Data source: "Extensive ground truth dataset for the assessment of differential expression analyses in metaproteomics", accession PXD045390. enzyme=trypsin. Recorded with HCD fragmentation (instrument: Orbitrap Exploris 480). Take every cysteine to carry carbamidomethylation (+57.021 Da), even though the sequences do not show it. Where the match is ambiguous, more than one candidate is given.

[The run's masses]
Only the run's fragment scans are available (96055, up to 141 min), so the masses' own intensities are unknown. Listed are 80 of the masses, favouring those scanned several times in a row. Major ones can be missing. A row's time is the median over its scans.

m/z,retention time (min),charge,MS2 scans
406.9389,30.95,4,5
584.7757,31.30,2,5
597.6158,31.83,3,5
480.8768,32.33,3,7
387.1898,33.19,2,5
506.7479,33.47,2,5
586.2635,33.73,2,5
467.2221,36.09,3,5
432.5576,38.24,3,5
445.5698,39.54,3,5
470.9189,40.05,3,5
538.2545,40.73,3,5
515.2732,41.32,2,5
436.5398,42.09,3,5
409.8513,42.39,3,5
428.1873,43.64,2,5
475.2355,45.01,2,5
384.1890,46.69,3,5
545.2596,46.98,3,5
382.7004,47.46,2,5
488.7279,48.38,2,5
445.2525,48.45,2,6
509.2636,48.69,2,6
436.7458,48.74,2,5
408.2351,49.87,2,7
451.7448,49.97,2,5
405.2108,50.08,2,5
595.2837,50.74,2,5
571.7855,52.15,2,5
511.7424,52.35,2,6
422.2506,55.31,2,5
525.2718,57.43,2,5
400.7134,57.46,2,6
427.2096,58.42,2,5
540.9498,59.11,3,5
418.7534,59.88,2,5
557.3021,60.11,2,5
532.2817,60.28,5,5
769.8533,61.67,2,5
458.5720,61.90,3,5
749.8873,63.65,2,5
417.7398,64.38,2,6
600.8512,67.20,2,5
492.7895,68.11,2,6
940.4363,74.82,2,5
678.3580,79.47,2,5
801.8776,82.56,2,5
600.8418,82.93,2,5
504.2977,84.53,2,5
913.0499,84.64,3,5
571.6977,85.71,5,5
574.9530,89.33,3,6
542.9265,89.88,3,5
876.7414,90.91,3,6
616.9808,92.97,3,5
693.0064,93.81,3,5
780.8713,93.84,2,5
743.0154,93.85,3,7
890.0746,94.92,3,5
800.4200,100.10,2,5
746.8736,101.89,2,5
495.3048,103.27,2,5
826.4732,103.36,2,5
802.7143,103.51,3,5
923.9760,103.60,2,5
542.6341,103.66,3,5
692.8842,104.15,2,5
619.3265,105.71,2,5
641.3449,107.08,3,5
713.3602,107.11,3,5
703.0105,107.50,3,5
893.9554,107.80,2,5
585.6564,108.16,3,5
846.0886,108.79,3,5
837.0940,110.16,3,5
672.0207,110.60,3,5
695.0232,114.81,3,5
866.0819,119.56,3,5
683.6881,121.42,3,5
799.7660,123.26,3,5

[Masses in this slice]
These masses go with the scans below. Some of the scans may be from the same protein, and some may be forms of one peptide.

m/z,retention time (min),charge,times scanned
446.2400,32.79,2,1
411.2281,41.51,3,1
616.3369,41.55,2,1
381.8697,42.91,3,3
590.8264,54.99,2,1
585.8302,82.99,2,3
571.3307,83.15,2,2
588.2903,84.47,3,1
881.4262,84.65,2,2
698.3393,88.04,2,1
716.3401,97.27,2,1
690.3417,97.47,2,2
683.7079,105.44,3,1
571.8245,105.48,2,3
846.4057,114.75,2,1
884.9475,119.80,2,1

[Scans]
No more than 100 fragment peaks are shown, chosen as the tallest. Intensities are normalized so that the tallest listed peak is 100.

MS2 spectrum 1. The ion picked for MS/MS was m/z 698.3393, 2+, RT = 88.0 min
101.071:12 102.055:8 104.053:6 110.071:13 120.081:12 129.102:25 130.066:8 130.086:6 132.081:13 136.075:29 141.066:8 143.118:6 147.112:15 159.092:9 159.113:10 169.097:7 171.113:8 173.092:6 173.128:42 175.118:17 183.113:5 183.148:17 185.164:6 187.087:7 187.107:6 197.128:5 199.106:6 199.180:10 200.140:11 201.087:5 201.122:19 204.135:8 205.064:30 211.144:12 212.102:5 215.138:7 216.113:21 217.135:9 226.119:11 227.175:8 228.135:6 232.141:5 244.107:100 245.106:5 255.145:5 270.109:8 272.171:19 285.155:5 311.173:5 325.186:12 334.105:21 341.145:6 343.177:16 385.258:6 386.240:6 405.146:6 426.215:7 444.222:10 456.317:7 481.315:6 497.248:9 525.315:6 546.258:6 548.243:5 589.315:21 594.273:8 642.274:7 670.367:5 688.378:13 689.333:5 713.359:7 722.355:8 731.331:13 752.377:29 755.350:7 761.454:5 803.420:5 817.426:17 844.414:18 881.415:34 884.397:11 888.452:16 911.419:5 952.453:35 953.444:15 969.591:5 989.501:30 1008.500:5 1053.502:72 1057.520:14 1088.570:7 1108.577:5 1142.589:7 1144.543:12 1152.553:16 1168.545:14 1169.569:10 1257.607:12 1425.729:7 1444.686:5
Proposed sequence: GWVTAEYGM(ox)LPR
P(correct): 99%
Next best: n/a
Source protein: Ribonuclease PH (rph, Q1MMD1, Rhizobium johnstonii)
Fragment annotation: 102.06 -> immonium E | 104.05 -> immonium M | 136.08 -> immonium Y | 159.09 -> immonium W | 175.12 -> y(1) | 216.11 -> a(2) | 244.11 -> b(2) | 255.15 -> y(2)-17 | 272.17 -> y(2) | 343.18 -> b(3) | 385.26 -> y(3) | 426.22 -> b(4)-18 | 444.22 -> b(4) | 497.25 -> b(5)-18 | 525.32 -> y(5)-64 | 589.32 -> y(5) | 688.38 -> y(6)-64 | 689.33 -> parent-18(2+) | 752.38 -> y(6) | 881.42 -> y(7) | 888.45 -> y(8)-64 | 952.45 -> y(8) | 989.50 -> y(9)-64 | 1053.50 -> y(9) | 1088.57 -> y(10)-64 | 1152.55 -> y(10)

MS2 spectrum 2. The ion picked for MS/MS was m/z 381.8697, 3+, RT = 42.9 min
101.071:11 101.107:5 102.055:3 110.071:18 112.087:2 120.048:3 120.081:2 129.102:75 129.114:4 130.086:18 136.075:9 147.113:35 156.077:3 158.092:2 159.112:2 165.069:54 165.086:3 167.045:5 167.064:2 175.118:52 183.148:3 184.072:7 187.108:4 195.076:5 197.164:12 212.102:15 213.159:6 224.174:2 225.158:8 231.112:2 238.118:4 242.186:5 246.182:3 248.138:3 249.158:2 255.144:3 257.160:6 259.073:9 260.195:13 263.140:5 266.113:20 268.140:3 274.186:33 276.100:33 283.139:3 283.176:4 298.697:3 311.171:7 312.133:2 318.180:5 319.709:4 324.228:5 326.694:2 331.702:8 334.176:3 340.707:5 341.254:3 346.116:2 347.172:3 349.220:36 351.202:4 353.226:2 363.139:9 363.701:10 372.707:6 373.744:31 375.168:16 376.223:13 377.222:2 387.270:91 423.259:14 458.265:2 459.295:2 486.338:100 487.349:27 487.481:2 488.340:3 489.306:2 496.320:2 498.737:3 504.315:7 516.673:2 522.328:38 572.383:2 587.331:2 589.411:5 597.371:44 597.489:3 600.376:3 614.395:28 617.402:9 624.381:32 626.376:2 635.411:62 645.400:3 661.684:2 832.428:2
Proposed sequence: not identified

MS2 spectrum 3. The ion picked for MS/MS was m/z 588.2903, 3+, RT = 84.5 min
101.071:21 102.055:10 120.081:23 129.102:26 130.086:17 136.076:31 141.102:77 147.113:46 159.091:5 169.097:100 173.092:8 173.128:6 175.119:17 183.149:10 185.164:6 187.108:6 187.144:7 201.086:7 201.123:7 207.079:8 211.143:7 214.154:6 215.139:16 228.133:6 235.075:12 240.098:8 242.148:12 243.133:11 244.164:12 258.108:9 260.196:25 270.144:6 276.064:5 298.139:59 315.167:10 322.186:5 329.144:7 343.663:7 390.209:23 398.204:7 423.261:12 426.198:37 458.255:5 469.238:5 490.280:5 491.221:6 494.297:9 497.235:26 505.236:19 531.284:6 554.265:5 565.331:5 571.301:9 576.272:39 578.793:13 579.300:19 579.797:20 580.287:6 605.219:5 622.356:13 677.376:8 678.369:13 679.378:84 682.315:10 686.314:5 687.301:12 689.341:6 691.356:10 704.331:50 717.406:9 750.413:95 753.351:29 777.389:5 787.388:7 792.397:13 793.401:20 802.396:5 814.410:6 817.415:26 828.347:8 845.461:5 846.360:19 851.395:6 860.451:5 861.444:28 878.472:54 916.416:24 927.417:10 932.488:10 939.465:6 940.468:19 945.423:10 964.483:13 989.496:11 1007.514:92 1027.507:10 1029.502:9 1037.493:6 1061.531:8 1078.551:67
Proposed sequence: QITLDCDVIQADGGTR via the M+1 peak
P(correct): 99%
Next best: n/a
Source protein: Ribonuclease PH (rph, Q1MMD1, Rhizobium johnstonii)
Fragment annotation: 101.07 -> a(1) | 175.12 -> y(1) | 214.15 -> a(2) | 242.15 -> b(2) | 343.66 -> y(7)-18(2+) | 390.21 -> y(4) | 505.24 -> y(5) | 571.30 -> b(5) | 576.27 -> y(6) | 686.31 -> y(7)-18 | 687.30 -> y(7)-17 | 704.33 -> y(7) | 817.42 -> y(8) | 828.35 -> b(7)-18 | 846.36 -> b(7) | 927.42 -> b(8)-18 | 945.42 -> b(8)

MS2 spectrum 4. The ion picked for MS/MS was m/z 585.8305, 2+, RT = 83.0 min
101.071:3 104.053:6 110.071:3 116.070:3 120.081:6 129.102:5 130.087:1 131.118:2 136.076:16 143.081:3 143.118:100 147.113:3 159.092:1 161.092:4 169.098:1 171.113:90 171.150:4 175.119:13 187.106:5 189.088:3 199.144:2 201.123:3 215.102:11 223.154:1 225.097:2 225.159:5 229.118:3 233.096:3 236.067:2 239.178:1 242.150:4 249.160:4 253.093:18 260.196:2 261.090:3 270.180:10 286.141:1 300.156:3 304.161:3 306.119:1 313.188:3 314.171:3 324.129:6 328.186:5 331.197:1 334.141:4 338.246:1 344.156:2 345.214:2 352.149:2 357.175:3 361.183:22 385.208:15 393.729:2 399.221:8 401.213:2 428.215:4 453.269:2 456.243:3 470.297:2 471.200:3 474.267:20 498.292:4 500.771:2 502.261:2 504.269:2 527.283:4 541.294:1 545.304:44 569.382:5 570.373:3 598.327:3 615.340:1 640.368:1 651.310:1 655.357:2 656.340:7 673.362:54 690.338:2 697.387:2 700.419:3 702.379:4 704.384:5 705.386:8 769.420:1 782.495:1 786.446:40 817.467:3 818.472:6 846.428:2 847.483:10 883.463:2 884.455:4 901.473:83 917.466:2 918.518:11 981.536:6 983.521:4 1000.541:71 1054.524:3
Proposed sequence: AVVDLQALGER
P(correct): 99%
Next best: n/a
Source protein: Ribonuclease PH (rph, Q1MMD1, Rhizobium johnstonii)
Fragment annotation: 101.07 -> immonium Q | 143.12 -> a(2) | 171.11 -> b(2) | 171.15 -> internal-VV-28 | 175.12 -> y(1) | 187.11 -> internal-VD-28 | 199.14 -> internal-VV | 201.12 -> internal-DL-28 | 215.10 -> internal-VD | 229.12 -> internal-DL | 242.15 -> internal-LQ | 270.18 -> b(3) | 300.16 -> internal-LGE | 304.16 -> y(2) | 313.19 -> internal-LQA | 314.17 -> internal-VVD | 328.19 -> internal-VDL | 344.16 -> y(3)-17 | 357.18 -> internal-DLQ | 361.18 -> y(3) | 385.21 -> b(4) | 393.73 -> y(7)(2+) | 428.22 -> internal-DLQA | 456.24 -> internal-VDLQ | 470.30 -> a(5) | 474.27 -> y(4) | 498.29 -> b(5) | 500.77 -> y(9)(2+) | 545.30 -> y(5) | 655.36 -> y(6)-18 | 656.34 -> y(6)-17 | 673.36 -> y(6) | 697.39 -> b(7) | 769.42 -> y(7)-17 | 786.45 -> y(7) | 883.46 -> y(8)-18 | 901.47 -> y(8) | 983.52 -> y(9)-17 | 1000.54 -> y(9)
Another precursor seems to contribute: STYLSIEDIK, charge 2, m/z 584.81; its peaks: 147.11 -> y(1) | 189.09 -> b(2) | 260.20 -> y(2) | 352.15 -> b(3) | 504.27 -> y(4) | 704.38 -> y(6) | 817.47 -> y(7)

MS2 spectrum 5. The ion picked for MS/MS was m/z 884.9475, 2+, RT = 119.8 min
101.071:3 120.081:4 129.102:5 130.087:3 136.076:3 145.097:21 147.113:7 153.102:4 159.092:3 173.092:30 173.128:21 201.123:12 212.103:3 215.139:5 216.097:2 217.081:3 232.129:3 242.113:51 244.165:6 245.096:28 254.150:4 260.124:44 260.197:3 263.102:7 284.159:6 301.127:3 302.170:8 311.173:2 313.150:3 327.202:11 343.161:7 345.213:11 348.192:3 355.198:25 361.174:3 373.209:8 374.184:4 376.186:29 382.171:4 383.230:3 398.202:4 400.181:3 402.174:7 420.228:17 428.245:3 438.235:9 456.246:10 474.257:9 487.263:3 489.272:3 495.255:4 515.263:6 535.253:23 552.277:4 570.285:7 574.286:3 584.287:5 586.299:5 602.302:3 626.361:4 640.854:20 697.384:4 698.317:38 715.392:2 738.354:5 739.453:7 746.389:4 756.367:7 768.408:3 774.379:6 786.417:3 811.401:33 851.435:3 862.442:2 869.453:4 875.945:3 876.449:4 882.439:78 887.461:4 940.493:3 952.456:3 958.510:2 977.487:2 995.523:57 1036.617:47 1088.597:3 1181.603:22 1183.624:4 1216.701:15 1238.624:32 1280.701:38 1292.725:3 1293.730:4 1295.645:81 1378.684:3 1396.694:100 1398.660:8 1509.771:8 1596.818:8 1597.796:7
Proposed sequence: TASITGGWIALYDCLK
P(correct): 99%
Next best: n/a
Source protein: Ribonuclease PH (rph, Q1MMD1, Rhizobium johnstonii)
Fragment annotation: 129.10 -> y(1)-18 | 130.09 -> y(1)-17 | 136.08 -> immonium Y | 145.10 -> a(2) | 147.11 -> y(1) | 159.09 -> immonium W | 173.09 -> b(2) | 173.13 -> internal-SI-28 | 201.12 -> internal-SI | 215.14 -> internal-IT | 216.10 -> internal-TGG | 232.13 -> a(3) | 242.11 -> b(3)-18 | 260.12 -> b(3) | 260.20 -> y(2) | 284.16 -> internal-SIT-18 | 301.13 -> internal-GGW | 302.17 -> internal-SIT | 345.21 -> a(4) | 348.19 -> internal-ALY | 355.20 -> b(4)-18 | 373.21 -> b(4) | 402.17 -> internal-TGGW | 420.23 -> y(3) | 456.25 -> b(5)-18 | 474.26 -> b(5) | 535.25 -> y(4) | 570.29 -> b(7)-18 | 698.32 -> y(5) | 746.39 -> y(13)-18(2+) | 756.37 -> b(8)-18 | 774.38 -> b(8) | 811.40 -> y(6) | 869.45 -> b(9)-18 | 875.95 -> parent-18(2+) | 876.45 -> parent-18(2+)+i | 882.44 -> y(7) | 887.46 -> b(9) | 940.49 -> b(10)-18 | 995.52 -> y(8) | 1181.60 -> y(9) | 1238.62 -> y(10) | 1295.65 -> y(11) | 1378.68 -> y(12)-18 | 1396.69 -> y(12) | 1509.77 -> y(13) | 1596.82 -> y(14)

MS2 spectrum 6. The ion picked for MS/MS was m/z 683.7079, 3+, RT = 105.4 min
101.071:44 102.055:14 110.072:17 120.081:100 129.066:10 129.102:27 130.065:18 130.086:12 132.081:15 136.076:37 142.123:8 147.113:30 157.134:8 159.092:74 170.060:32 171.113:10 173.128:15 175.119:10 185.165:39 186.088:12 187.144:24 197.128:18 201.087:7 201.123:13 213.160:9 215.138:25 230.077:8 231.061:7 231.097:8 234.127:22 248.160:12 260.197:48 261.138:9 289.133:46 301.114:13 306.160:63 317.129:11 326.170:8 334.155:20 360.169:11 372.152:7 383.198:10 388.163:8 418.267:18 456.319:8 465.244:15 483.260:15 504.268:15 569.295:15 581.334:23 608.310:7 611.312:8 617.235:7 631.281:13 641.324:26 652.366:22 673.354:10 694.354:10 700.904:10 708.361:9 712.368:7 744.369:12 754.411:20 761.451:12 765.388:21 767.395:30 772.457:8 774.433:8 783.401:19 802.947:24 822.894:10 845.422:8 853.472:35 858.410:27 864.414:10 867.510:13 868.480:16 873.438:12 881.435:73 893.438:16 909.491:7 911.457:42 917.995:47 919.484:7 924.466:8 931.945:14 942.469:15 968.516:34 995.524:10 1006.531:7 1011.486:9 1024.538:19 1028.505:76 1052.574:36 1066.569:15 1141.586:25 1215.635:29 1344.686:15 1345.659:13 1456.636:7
Proposed sequence: ITETGFEAVYLRPLNGLR
P(correct): 90%
Next best: n/a
Source protein: 3-keto-alpha-glucoside-1,2-lyase/3-keto-2-hydroxy-glucal hydratase domain-containing protein (RL2992, Q1MEZ4, Rhizobium johnstonii)
Fragment annotation: 102.06 -> immonium E | 120.08 -> immonium F | 136.08 -> immonium Y | 175.12 -> y(1) | 187.14 -> a(2) | 197.13 -> b(2)-18 | 215.14 -> b(2) | 326.17 -> b(3)-18 | 700.90 -> y(12)(2+) | 774.43 -> y(13)(2+) | 802.95 -> y(14)(2+) | 853.47 -> y(15)(2+) | 918.00 -> y(16)(2+) | 968.52 -> y(17)(2+)
Another precursor seems to contribute: GAGPTVQTAQIFNDAYGLTK, charge 3, m/z 684.68; its peaks: 129.07 -> b(2) | 147.11 -> y(1) | 186.09 -> b(3) | 248.16 -> y(2) | 418.27 -> y(4) | 611.31 -> b(7) | 652.37 -> y(6) | 767.40 -> y(7) | 783.40 -> b(9) | 881.44 -> y(8) | 911.46 -> b(10) | 1024.54 -> b(11) | 1028.51 -> y(9) | 1141.59 -> y(10)

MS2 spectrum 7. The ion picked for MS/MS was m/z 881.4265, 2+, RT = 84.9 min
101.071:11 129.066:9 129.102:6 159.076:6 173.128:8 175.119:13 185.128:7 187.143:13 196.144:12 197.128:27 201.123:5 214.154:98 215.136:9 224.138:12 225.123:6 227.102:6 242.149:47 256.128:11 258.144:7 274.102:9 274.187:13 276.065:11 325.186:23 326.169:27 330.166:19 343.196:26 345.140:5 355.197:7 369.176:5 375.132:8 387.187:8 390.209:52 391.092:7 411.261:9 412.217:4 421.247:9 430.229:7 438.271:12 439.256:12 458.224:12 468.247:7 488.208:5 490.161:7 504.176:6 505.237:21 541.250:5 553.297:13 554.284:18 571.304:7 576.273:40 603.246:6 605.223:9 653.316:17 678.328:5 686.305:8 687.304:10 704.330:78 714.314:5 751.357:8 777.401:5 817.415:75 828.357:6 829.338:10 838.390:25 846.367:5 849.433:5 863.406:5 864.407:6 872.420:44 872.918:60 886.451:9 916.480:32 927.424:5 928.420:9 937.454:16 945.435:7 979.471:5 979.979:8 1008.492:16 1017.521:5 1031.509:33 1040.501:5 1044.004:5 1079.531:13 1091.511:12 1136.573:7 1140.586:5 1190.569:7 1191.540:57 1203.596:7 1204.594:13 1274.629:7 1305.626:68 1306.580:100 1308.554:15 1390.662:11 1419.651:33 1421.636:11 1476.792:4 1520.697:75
Proposed sequence: QITLDCDVIQADGGTR
P(correct): 99%
Next best: n/a
Source protein: Ribonuclease PH (rph, Q1MMD1, Rhizobium johnstonii)
Fragment annotation: 101.07 -> a(1) | 159.08 -> internal-GT | 175.12 -> y(1) | 214.15 -> a(2) | 224.14 -> b(2)-18 | 225.12 -> b(2)-17 | 242.15 -> b(2) | 276.07 -> internal-DC | 325.19 -> b(3)-18 | 326.17 -> b(3)-17 | 330.17 -> internal-TLD | 343.20 -> b(3) | 375.13 -> internal-CDV | 390.21 -> y(4) | 391.09 -> internal-DCD | 438.27 -> b(4)-18 | 439.26 -> b(4)-17 | 488.21 -> y(5)-17 | 490.16 -> internal-DCDV | 504.18 -> internal-LDCD | 505.24 -> y(5) | 553.30 -> b(5)-18 | 554.28 -> b(5)-17 | 571.30 -> b(5) | 576.27 -> y(6) | 687.30 -> y(7)-17 | 704.33 -> y(7) | 714.31 -> b(6)-17 | 817.42 -> y(8) | 828.36 -> b(7)-18 | 829.34 -> b(7)-17 | 846.37 -> b(7) | 872.42 -> parent-18(2+) | 872.92 -> parent-17(2+) | 916.48 -> y(9) | 927.42 -> b(8)-18 | 945.44 -> b(8) | 1031.51 -> y(10) | 1040.50 -> b(9)-18 | 1191.54 -> y(11) | 1419.65 -> y(13) | 1520.70 -> y(14)
Another precursor seems to contribute: ATTVGEINEAVM(ox)AAANGK, charge 2, m/z 881.93; its peaks: 430.23 -> b(5) | 1091.51 -> y(11) | 1204.59 -> y(12) | 1390.66 -> y(14)

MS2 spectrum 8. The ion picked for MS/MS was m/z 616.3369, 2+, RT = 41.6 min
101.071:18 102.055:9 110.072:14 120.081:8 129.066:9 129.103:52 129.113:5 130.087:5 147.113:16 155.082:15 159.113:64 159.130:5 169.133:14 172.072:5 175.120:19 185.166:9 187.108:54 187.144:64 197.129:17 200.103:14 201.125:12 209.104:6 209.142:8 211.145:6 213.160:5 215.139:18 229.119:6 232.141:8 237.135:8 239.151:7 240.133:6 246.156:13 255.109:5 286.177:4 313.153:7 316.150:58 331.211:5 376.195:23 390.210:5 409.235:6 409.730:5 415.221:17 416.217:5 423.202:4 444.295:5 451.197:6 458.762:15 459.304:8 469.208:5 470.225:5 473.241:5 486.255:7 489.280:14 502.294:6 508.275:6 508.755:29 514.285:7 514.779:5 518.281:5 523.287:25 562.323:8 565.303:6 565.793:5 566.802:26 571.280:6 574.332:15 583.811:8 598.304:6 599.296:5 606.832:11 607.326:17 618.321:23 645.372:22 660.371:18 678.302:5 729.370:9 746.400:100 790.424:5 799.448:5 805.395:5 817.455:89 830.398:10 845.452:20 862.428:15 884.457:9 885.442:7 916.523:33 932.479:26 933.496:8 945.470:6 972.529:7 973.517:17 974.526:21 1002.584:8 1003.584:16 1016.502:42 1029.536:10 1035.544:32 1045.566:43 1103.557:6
Proposed sequence: SVEVATADKVGR
P(correct): 99%
Next best: n/a
Source protein: 3-keto-alpha-glucoside-1,2-lyase/3-keto-2-hydroxy-glucal hydratase domain-containing protein (RL2992, Q1MEZ4, Rhizobium johnstonii)
Fragment annotation: 102.06 -> immonium E | 129.11 -> immonium R | 159.11 -> a(2) | 175.12 -> y(1) | 187.11 -> b(2) | 232.14 -> y(2) | 316.15 -> b(3) | 331.21 -> y(3) | 409.24 -> y(8)(2+) | 415.22 -> b(4) | 416.22 -> internal-TADK | 458.76 -> y(9)(2+) | 459.30 -> y(4) | 486.26 -> b(5) | 514.29 -> y(10)-18(2+) | 514.78 -> y(10)-17(2+) | 523.29 -> y(10)(2+) | 574.33 -> y(5) | 607.33 -> parent-18(2+) | 645.37 -> y(6) | 799.45 -> y(8)-18 | 817.46 -> y(8) | 916.52 -> y(9) | 1045.57 -> y(10)
Another precursor seems to contribute: GAGNSVQEISNR, charge 2, m/z 616.30; its peaks: 129.07 -> b(2) | 376.20 -> y(3) | 489.28 -> y(4) | 618.32 -> y(5) | 845.45 -> y(7) | 932.48 -> y(8)

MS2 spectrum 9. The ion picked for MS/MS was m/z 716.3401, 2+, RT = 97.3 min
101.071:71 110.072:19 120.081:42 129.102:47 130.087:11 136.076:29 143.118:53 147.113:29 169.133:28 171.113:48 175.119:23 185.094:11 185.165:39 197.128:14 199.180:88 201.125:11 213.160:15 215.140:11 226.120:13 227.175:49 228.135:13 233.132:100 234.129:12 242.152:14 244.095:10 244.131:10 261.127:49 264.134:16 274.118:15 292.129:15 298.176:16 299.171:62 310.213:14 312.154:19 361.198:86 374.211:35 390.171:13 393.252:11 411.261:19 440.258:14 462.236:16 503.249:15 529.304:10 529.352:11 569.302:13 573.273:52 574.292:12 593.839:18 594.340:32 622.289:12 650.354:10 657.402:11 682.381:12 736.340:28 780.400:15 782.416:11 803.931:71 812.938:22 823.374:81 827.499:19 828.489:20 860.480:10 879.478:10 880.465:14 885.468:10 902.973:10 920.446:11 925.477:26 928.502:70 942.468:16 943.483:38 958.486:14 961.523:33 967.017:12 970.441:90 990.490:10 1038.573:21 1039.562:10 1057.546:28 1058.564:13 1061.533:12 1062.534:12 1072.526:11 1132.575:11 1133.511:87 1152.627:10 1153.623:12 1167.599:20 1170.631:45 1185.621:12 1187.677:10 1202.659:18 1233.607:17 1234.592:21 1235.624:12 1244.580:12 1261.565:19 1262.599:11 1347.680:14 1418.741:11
Proposed sequence: AVQYFSYPDWR
P(correct): 99%
Next best: n/a
Source protein: 3-keto-alpha-glucoside-1,2-lyase/3-keto-2-hydroxy-glucal hydratase domain-containing protein (RL2992, Q1MEZ4, Rhizobium johnstonii)
Fragment annotation: 101.07 -> immonium Q | 120.08 -> immonium F | 136.08 -> immonium Y | 143.12 -> a(2) | 171.11 -> b(2) | 175.12 -> y(1) | 299.17 -> b(3) | 361.20 -> y(2) | 462.24 -> b(4) | 573.27 -> y(4) | 736.34 -> y(5) | 823.37 -> y(6) | 970.44 -> y(7) | 1133.51 -> y(8) | 1261.57 -> y(9)
Another precursor seems to contribute: M(ox)ILEPDVVEIEK, charge 2, m/z 715.87; its peaks: 147.11 -> y(1) | 261.13 -> b(2) | 374.21 -> b(3) | 928.50 -> y(8) | 1057.55 -> y(9) | 1170.63 -> y(10)

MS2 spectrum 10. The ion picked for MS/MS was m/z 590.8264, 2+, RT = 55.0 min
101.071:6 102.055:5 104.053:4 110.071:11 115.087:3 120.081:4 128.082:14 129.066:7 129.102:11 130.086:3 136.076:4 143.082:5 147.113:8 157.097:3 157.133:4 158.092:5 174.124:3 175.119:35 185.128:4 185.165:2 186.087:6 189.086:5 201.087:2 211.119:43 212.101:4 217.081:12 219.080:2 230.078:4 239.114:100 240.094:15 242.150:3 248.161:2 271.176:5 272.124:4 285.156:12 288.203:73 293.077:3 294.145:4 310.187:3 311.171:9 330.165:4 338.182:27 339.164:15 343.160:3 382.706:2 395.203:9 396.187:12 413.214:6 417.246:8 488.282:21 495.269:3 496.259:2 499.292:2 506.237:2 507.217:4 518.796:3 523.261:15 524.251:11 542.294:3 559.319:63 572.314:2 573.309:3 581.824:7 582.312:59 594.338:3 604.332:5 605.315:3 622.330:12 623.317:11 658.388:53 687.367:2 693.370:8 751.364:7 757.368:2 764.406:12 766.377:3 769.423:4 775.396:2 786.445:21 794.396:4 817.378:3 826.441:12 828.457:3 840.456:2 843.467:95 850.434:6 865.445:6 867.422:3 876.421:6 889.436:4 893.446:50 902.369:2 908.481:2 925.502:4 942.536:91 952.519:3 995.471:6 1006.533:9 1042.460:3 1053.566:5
Proposed sequence: unknown

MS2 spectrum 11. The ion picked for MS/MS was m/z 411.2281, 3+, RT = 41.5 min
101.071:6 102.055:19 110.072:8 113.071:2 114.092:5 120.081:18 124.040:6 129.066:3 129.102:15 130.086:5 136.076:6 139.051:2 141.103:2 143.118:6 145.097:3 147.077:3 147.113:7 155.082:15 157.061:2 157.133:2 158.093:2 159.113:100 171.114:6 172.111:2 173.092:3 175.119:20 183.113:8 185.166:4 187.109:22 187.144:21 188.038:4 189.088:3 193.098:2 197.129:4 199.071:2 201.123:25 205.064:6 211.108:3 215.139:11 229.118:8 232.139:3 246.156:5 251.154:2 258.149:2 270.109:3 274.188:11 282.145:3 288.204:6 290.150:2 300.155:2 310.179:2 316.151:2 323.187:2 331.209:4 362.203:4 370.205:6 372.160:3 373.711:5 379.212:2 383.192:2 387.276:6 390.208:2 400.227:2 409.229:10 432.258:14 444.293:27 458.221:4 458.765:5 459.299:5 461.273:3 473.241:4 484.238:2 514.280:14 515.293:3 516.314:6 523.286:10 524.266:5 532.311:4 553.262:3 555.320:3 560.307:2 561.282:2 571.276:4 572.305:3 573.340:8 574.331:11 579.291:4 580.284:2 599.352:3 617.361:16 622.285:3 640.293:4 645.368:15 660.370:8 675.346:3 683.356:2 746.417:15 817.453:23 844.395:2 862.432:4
Same neutral mass as scan 8, in a different charge state and at about the same time. The peaks in common include that scan's y(3), y(4), y(5), y(6), y(8), y(8)(2+), y(9)(2+) and y(10)(2+).
Proposed sequence: SVEVATADKVGR
P(correct): 99%
Next best: n/a
Source protein: 3-keto-alpha-glucoside-1,2-lyase/3-keto-2-hydroxy-glucal hydratase domain-containing protein (RL2992, Q1MEZ4, Rhizobium johnstonii)
Fragment annotation: 102.06 -> immonium E | 158.09 -> y(1)-17 | 159.11 -> a(2) | 175.12 -> y(1) | 187.11 -> b(2) | 232.14 -> y(2) | 282.15 -> internal-EVA-18 | 300.16 -> internal-EVA | 316.15 -> b(3) | 323.19 -> y(6)(2+) | 331.21 -> y(3) | 373.71 -> y(7)(2+) | 400.23 -> y(8)-18(2+) | 409.23 -> y(8)(2+) | 458.77 -> y(9)(2+) | 459.30 -> y(4) | 514.28 -> y(10)-18(2+) | 523.29 -> y(10)(2+) | 574.33 -> y(5) | 645.37 -> y(6) | 746.42 -> y(7) | 817.45 -> y(8)

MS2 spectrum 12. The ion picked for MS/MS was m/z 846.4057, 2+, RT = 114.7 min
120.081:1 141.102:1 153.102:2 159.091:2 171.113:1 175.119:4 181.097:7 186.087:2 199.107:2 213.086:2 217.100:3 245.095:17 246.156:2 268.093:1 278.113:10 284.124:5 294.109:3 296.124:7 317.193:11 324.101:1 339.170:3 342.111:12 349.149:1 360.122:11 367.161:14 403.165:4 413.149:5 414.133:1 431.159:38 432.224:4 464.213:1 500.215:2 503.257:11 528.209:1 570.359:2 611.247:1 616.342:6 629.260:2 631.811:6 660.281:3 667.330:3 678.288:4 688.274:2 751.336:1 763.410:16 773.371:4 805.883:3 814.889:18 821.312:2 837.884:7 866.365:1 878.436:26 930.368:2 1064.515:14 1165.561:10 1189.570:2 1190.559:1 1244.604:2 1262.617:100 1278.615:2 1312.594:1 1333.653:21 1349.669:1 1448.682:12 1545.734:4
Proposed sequence: none found
Part of the spectrum fits: M(ox)PDAPTWDFIADAAR, charge 2, m/z 846.89; its peaks: 175.12 -> y(1) | 245.10 -> b(2) | 246.16 -> y(2) | 317.19 -> y(3) | 360.12 -> b(3) | 431.16 -> b(4) | 503.26 -> y(5) | 528.21 -> b(5) | 616.34 -> y(6) | 629.26 -> b(6) | 763.41 -> y(7) | 878.44 -> y(8) | 930.37 -> b(8) | 1064.52 -> y(9) | 1165.56 -> y(10) | 1262.62 -> y(11) | 1333.65 -> y(12) | 1448.68 -> y(13) | 1545.73 -> y(14)

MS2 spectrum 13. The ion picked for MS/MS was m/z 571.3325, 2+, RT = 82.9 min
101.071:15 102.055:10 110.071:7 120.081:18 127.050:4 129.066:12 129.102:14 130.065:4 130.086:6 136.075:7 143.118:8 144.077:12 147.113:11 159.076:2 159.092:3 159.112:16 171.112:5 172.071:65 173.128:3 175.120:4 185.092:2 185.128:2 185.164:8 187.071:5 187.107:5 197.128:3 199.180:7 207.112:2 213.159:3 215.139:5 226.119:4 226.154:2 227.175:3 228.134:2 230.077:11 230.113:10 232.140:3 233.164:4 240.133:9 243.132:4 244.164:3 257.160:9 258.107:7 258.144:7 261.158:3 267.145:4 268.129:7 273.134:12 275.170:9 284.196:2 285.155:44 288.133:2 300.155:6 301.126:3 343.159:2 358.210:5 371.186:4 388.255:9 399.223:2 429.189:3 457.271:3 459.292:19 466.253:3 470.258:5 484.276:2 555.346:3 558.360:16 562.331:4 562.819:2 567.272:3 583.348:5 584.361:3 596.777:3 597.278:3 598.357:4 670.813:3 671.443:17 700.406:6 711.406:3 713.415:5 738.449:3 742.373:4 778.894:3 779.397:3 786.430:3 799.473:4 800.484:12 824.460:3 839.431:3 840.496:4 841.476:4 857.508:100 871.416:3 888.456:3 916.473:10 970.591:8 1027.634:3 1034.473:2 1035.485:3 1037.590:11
Proposed sequence: NGIGELVALQK
P(correct): 99%
Next best: n/a
Source protein: Ribonuclease PH (rph, Q1MMD1, Rhizobium johnstonii)
Fragment annotation: 101.07 -> immonium Q | 102.06 -> immonium E | 129.10 -> y(1)-18 | 130.09 -> y(1)-17 | 143.12 -> internal-GI-28 | 144.08 -> a(2) | 147.11 -> y(1) | 159.08 -> internal-GE-28 | 171.11 -> internal-GI | 172.07 -> b(2) | 185.13 -> internal-AL | 185.16 -> internal-LV-28 | 187.07 -> internal-GE | 213.16 -> internal-LV | 215.14 -> internal-EL-28 | 228.13 -> internal-GIG | 243.13 -> internal-EL | 257.16 -> a(3) | 258.14 -> y(2)-17 | 267.15 -> b(3)-18 | 268.13 -> b(3)-17 | 275.17 -> y(2) | 284.20 -> internal-LVA | 285.16 -> b(3) | 300.16 -> internal-IGE | 388.26 -> y(3) | 399.22 -> internal-GELV | 459.29 -> y(4) | 558.36 -> y(5) | 562.33 -> parent-18(2+) | 562.82 -> parent-17(2+) | 567.27 -> b(6)-17 | 671.44 -> y(6) | 800.48 -> y(7) | 857.51 -> y(8) | 970.59 -> y(9)
Another precursor seems to contribute: GAELFSAYEHELSEK, charge 3, m/z 570.60; its peaks: 129.07 -> b(2) | 258.11 -> b(3) | 742.37 -> y(6) | 871.42 -> y(7) | 1034.47 -> y(8)

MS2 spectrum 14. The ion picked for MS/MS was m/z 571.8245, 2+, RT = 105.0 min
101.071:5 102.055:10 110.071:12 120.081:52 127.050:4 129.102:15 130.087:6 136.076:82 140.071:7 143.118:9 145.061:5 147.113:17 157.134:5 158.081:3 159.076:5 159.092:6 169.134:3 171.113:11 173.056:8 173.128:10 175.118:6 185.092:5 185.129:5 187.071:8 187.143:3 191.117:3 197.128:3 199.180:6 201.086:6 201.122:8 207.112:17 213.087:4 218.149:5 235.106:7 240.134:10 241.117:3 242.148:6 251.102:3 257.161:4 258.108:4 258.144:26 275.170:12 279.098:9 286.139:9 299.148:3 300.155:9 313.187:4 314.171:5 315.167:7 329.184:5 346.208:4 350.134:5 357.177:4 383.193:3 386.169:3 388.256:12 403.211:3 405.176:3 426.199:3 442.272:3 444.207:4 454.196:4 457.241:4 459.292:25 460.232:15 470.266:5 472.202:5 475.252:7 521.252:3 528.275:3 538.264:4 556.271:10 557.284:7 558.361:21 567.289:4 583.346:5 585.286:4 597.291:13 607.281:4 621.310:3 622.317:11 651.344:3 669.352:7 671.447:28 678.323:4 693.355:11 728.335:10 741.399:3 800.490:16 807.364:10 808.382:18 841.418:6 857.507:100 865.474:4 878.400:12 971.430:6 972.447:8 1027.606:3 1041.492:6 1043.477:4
Relative to scan 13, this peptide measures about 0.98 Da heavier. Shared peaks include scan 13's y(1), y(2), y(3), y(4), y(5), y(6), y(7) and y(8). Shifted by that mass: scan 13's b(2) to 173.06, b(3) to 286.14.
Proposed sequence: N(deam)GIGELVALQK
P(correct): 99%
Next best: n/a
Source protein: Ribonuclease PH (rph, Q1MMD1, Rhizobium johnstonii)
Fragment annotation: 101.07 -> immonium Q | 102.06 -> immonium E | 129.10 -> y(1)-18 | 130.09 -> y(1)-17 | 145.06 -> a(2) | 147.11 -> y(1) | 173.06 -> b(2) | 257.16 -> y(2)-18 | 258.14 -> a(3) | 275.17 -> y(2) | 286.14 -> b(3) | 300.16 -> internal-IGE | 313.19 -> internal-ALQ | 357.18 -> internal-GIGE | 388.26 -> y(3) | 442.27 -> y(4)-17 | 444.21 -> a(5) | 454.20 -> b(5)-18 | 459.29 -> y(4) | 472.20 -> b(5) | 558.36 -> y(5) | 585.29 -> b(6) | 671.45 -> y(6) | 800.49 -> y(7) | 857.51 -> y(8) | 1027.61 -> y(10)

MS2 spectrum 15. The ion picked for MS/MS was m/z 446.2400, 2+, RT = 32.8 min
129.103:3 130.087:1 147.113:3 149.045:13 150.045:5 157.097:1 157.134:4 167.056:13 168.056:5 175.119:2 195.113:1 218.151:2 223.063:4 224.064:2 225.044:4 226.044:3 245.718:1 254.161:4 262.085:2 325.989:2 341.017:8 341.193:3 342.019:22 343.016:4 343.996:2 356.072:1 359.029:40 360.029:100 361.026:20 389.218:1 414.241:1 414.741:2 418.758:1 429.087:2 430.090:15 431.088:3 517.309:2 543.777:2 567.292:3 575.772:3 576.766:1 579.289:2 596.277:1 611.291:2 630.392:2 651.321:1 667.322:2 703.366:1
Proposed sequence: NM(ox)IKVDR
P(correct): 30%
Next best: M(ox)NIKNQK (confidence 20%)
The fragments do not clearly separate these candidates.
Source protein: Ribonuclease PH (rph, Q1MMD1, Rhizobium johnstonii), if the peptide is right
Fragment annotation (best match): 175.12 -> y(1) | 262.09 -> b(2) | 389.22 -> y(3) | 414.24 -> parent-64(2+) | 517.31 -> y(4) | 630.39 -> y(5)

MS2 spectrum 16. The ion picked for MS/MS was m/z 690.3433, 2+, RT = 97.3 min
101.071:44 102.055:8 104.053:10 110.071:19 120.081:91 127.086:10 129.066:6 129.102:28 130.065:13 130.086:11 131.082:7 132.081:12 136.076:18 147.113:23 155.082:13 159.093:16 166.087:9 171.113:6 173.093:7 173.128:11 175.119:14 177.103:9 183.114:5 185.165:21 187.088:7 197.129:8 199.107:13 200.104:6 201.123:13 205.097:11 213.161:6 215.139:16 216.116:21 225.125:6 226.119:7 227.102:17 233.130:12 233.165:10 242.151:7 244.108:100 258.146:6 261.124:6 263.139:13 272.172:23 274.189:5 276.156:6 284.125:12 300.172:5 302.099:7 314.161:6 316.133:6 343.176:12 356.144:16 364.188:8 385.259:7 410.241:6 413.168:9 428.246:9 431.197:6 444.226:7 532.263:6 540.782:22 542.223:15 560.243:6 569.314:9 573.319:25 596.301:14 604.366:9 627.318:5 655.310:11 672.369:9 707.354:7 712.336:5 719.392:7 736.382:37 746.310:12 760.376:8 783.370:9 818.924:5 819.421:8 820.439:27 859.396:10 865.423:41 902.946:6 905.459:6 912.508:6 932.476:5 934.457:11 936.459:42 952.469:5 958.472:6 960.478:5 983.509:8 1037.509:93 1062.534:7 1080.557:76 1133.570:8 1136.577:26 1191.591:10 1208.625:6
Compared with scan 1, the neutral mass is about 15.99 Da lighter. The peaks in common include that scan's b(2), b(3), b(4), y(1), y(2) and y(3). Shifted by that mass: scan 1's y(5) to 573.32, y(6) to 736.38, y(7) to 865.42, y(8) to 936.46, y(9) to 1037.51.
Proposed sequence: GWVTAEYGMLPR
P(correct): 99%
Next best: n/a
Source protein: Ribonuclease PH (rph, Q1MMD1, Rhizobium johnstonii)
Fragment annotation: 102.06 -> immonium E | 104.05 -> immonium M | 136.08 -> immonium Y | 159.09 -> immonium W | 175.12 -> y(1) | 216.12 -> a(2) | 244.11 -> b(2) | 272.17 -> y(2) | 343.18 -> b(3) | 385.26 -> y(3) | 444.23 -> b(4) | 573.32 -> y(5) | 736.38 -> y(6) | 865.42 -> y(7) | 936.46 -> y(8) | 1037.51 -> y(9) | 1136.58 -> y(10)
Another precursor seems to contribute: FGPEEWLQPYTDKTVEK, charge 3, m/z 689.67; its peaks: 147.11 -> y(1) | 205.10 -> b(2) | 276.16 -> y(2) | 604.37 -> y(5) | 719.39 -> y(6) | 746.31 -> b(6) | 820.44 -> y(7) | 859.40 -> b(7) | 983.51 -> y(8) | 1080.56 -> y(9)

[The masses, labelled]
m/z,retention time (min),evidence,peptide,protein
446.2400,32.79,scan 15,NM(ox)IKVDR (only a guess),"rph, if the peptide is right"
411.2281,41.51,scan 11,SVEVATADKVGR,"3-keto-alpha-glucoside-1,2-lyase/3-keto-2-hydroxy-glucal hydratase domain-containing protein (Q1MEZ4)"
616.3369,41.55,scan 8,SVEVATADKVGR,"3-keto-alpha-glucoside-1,2-lyase/3-keto-2-hydroxy-glucal hydratase domain-containing protein (Q1MEZ4)"
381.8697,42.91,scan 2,no label,-
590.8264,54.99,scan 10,no label,-
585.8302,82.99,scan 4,AVVDLQALGER,rph
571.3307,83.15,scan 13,NGIGELVALQK,rph
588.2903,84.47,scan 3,QITLDCDVIQADGGTR via the M+1 peak,rph
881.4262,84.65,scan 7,QITLDCDVIQADGGTR,rph
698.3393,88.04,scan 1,GWVTAEYGM(ox)LPR,rph
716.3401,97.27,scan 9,AVQYFSYPDWR,"3-keto-alpha-glucoside-1,2-lyase/3-keto-2-hydroxy-glucal hydratase domain-containing protein (Q1MEZ4)"
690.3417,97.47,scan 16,GWVTAEYGMLPR,rph
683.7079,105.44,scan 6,ITETGFEAVYLRPLNGLR,"3-keto-alpha-glucoside-1,2-lyase/3-keto-2-hydroxy-glucal hydratase domain-containing protein (Q1MEZ4)"
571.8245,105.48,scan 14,N(deam)GIGELVALQK,rph
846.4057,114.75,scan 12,no label,-
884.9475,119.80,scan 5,TASITGGWIALYDCLK,rph

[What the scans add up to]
- Scans 1, 3, 4, 5, 7, 13, 14 and 16: 5 peptides of Ribonuclease PH (rph, Q1MMD1, Rhizobium johnstonii). These scans cover residues 57-68, 100-142 and 224-234 of its 239 residues. Scan 15 may belong here too.
- Scans 6, 8, 9 and 11: 3 peptides of 3-keto-alpha-glucoside-1,2-lyase/3-keto-2-hydroxy-glucal hydratase domain-containing protein (RL2992, Q1MEZ4, Rhizobium johnstonii). These scans cover residues 9-20, 84-101 and 112-122 of its 201 residues.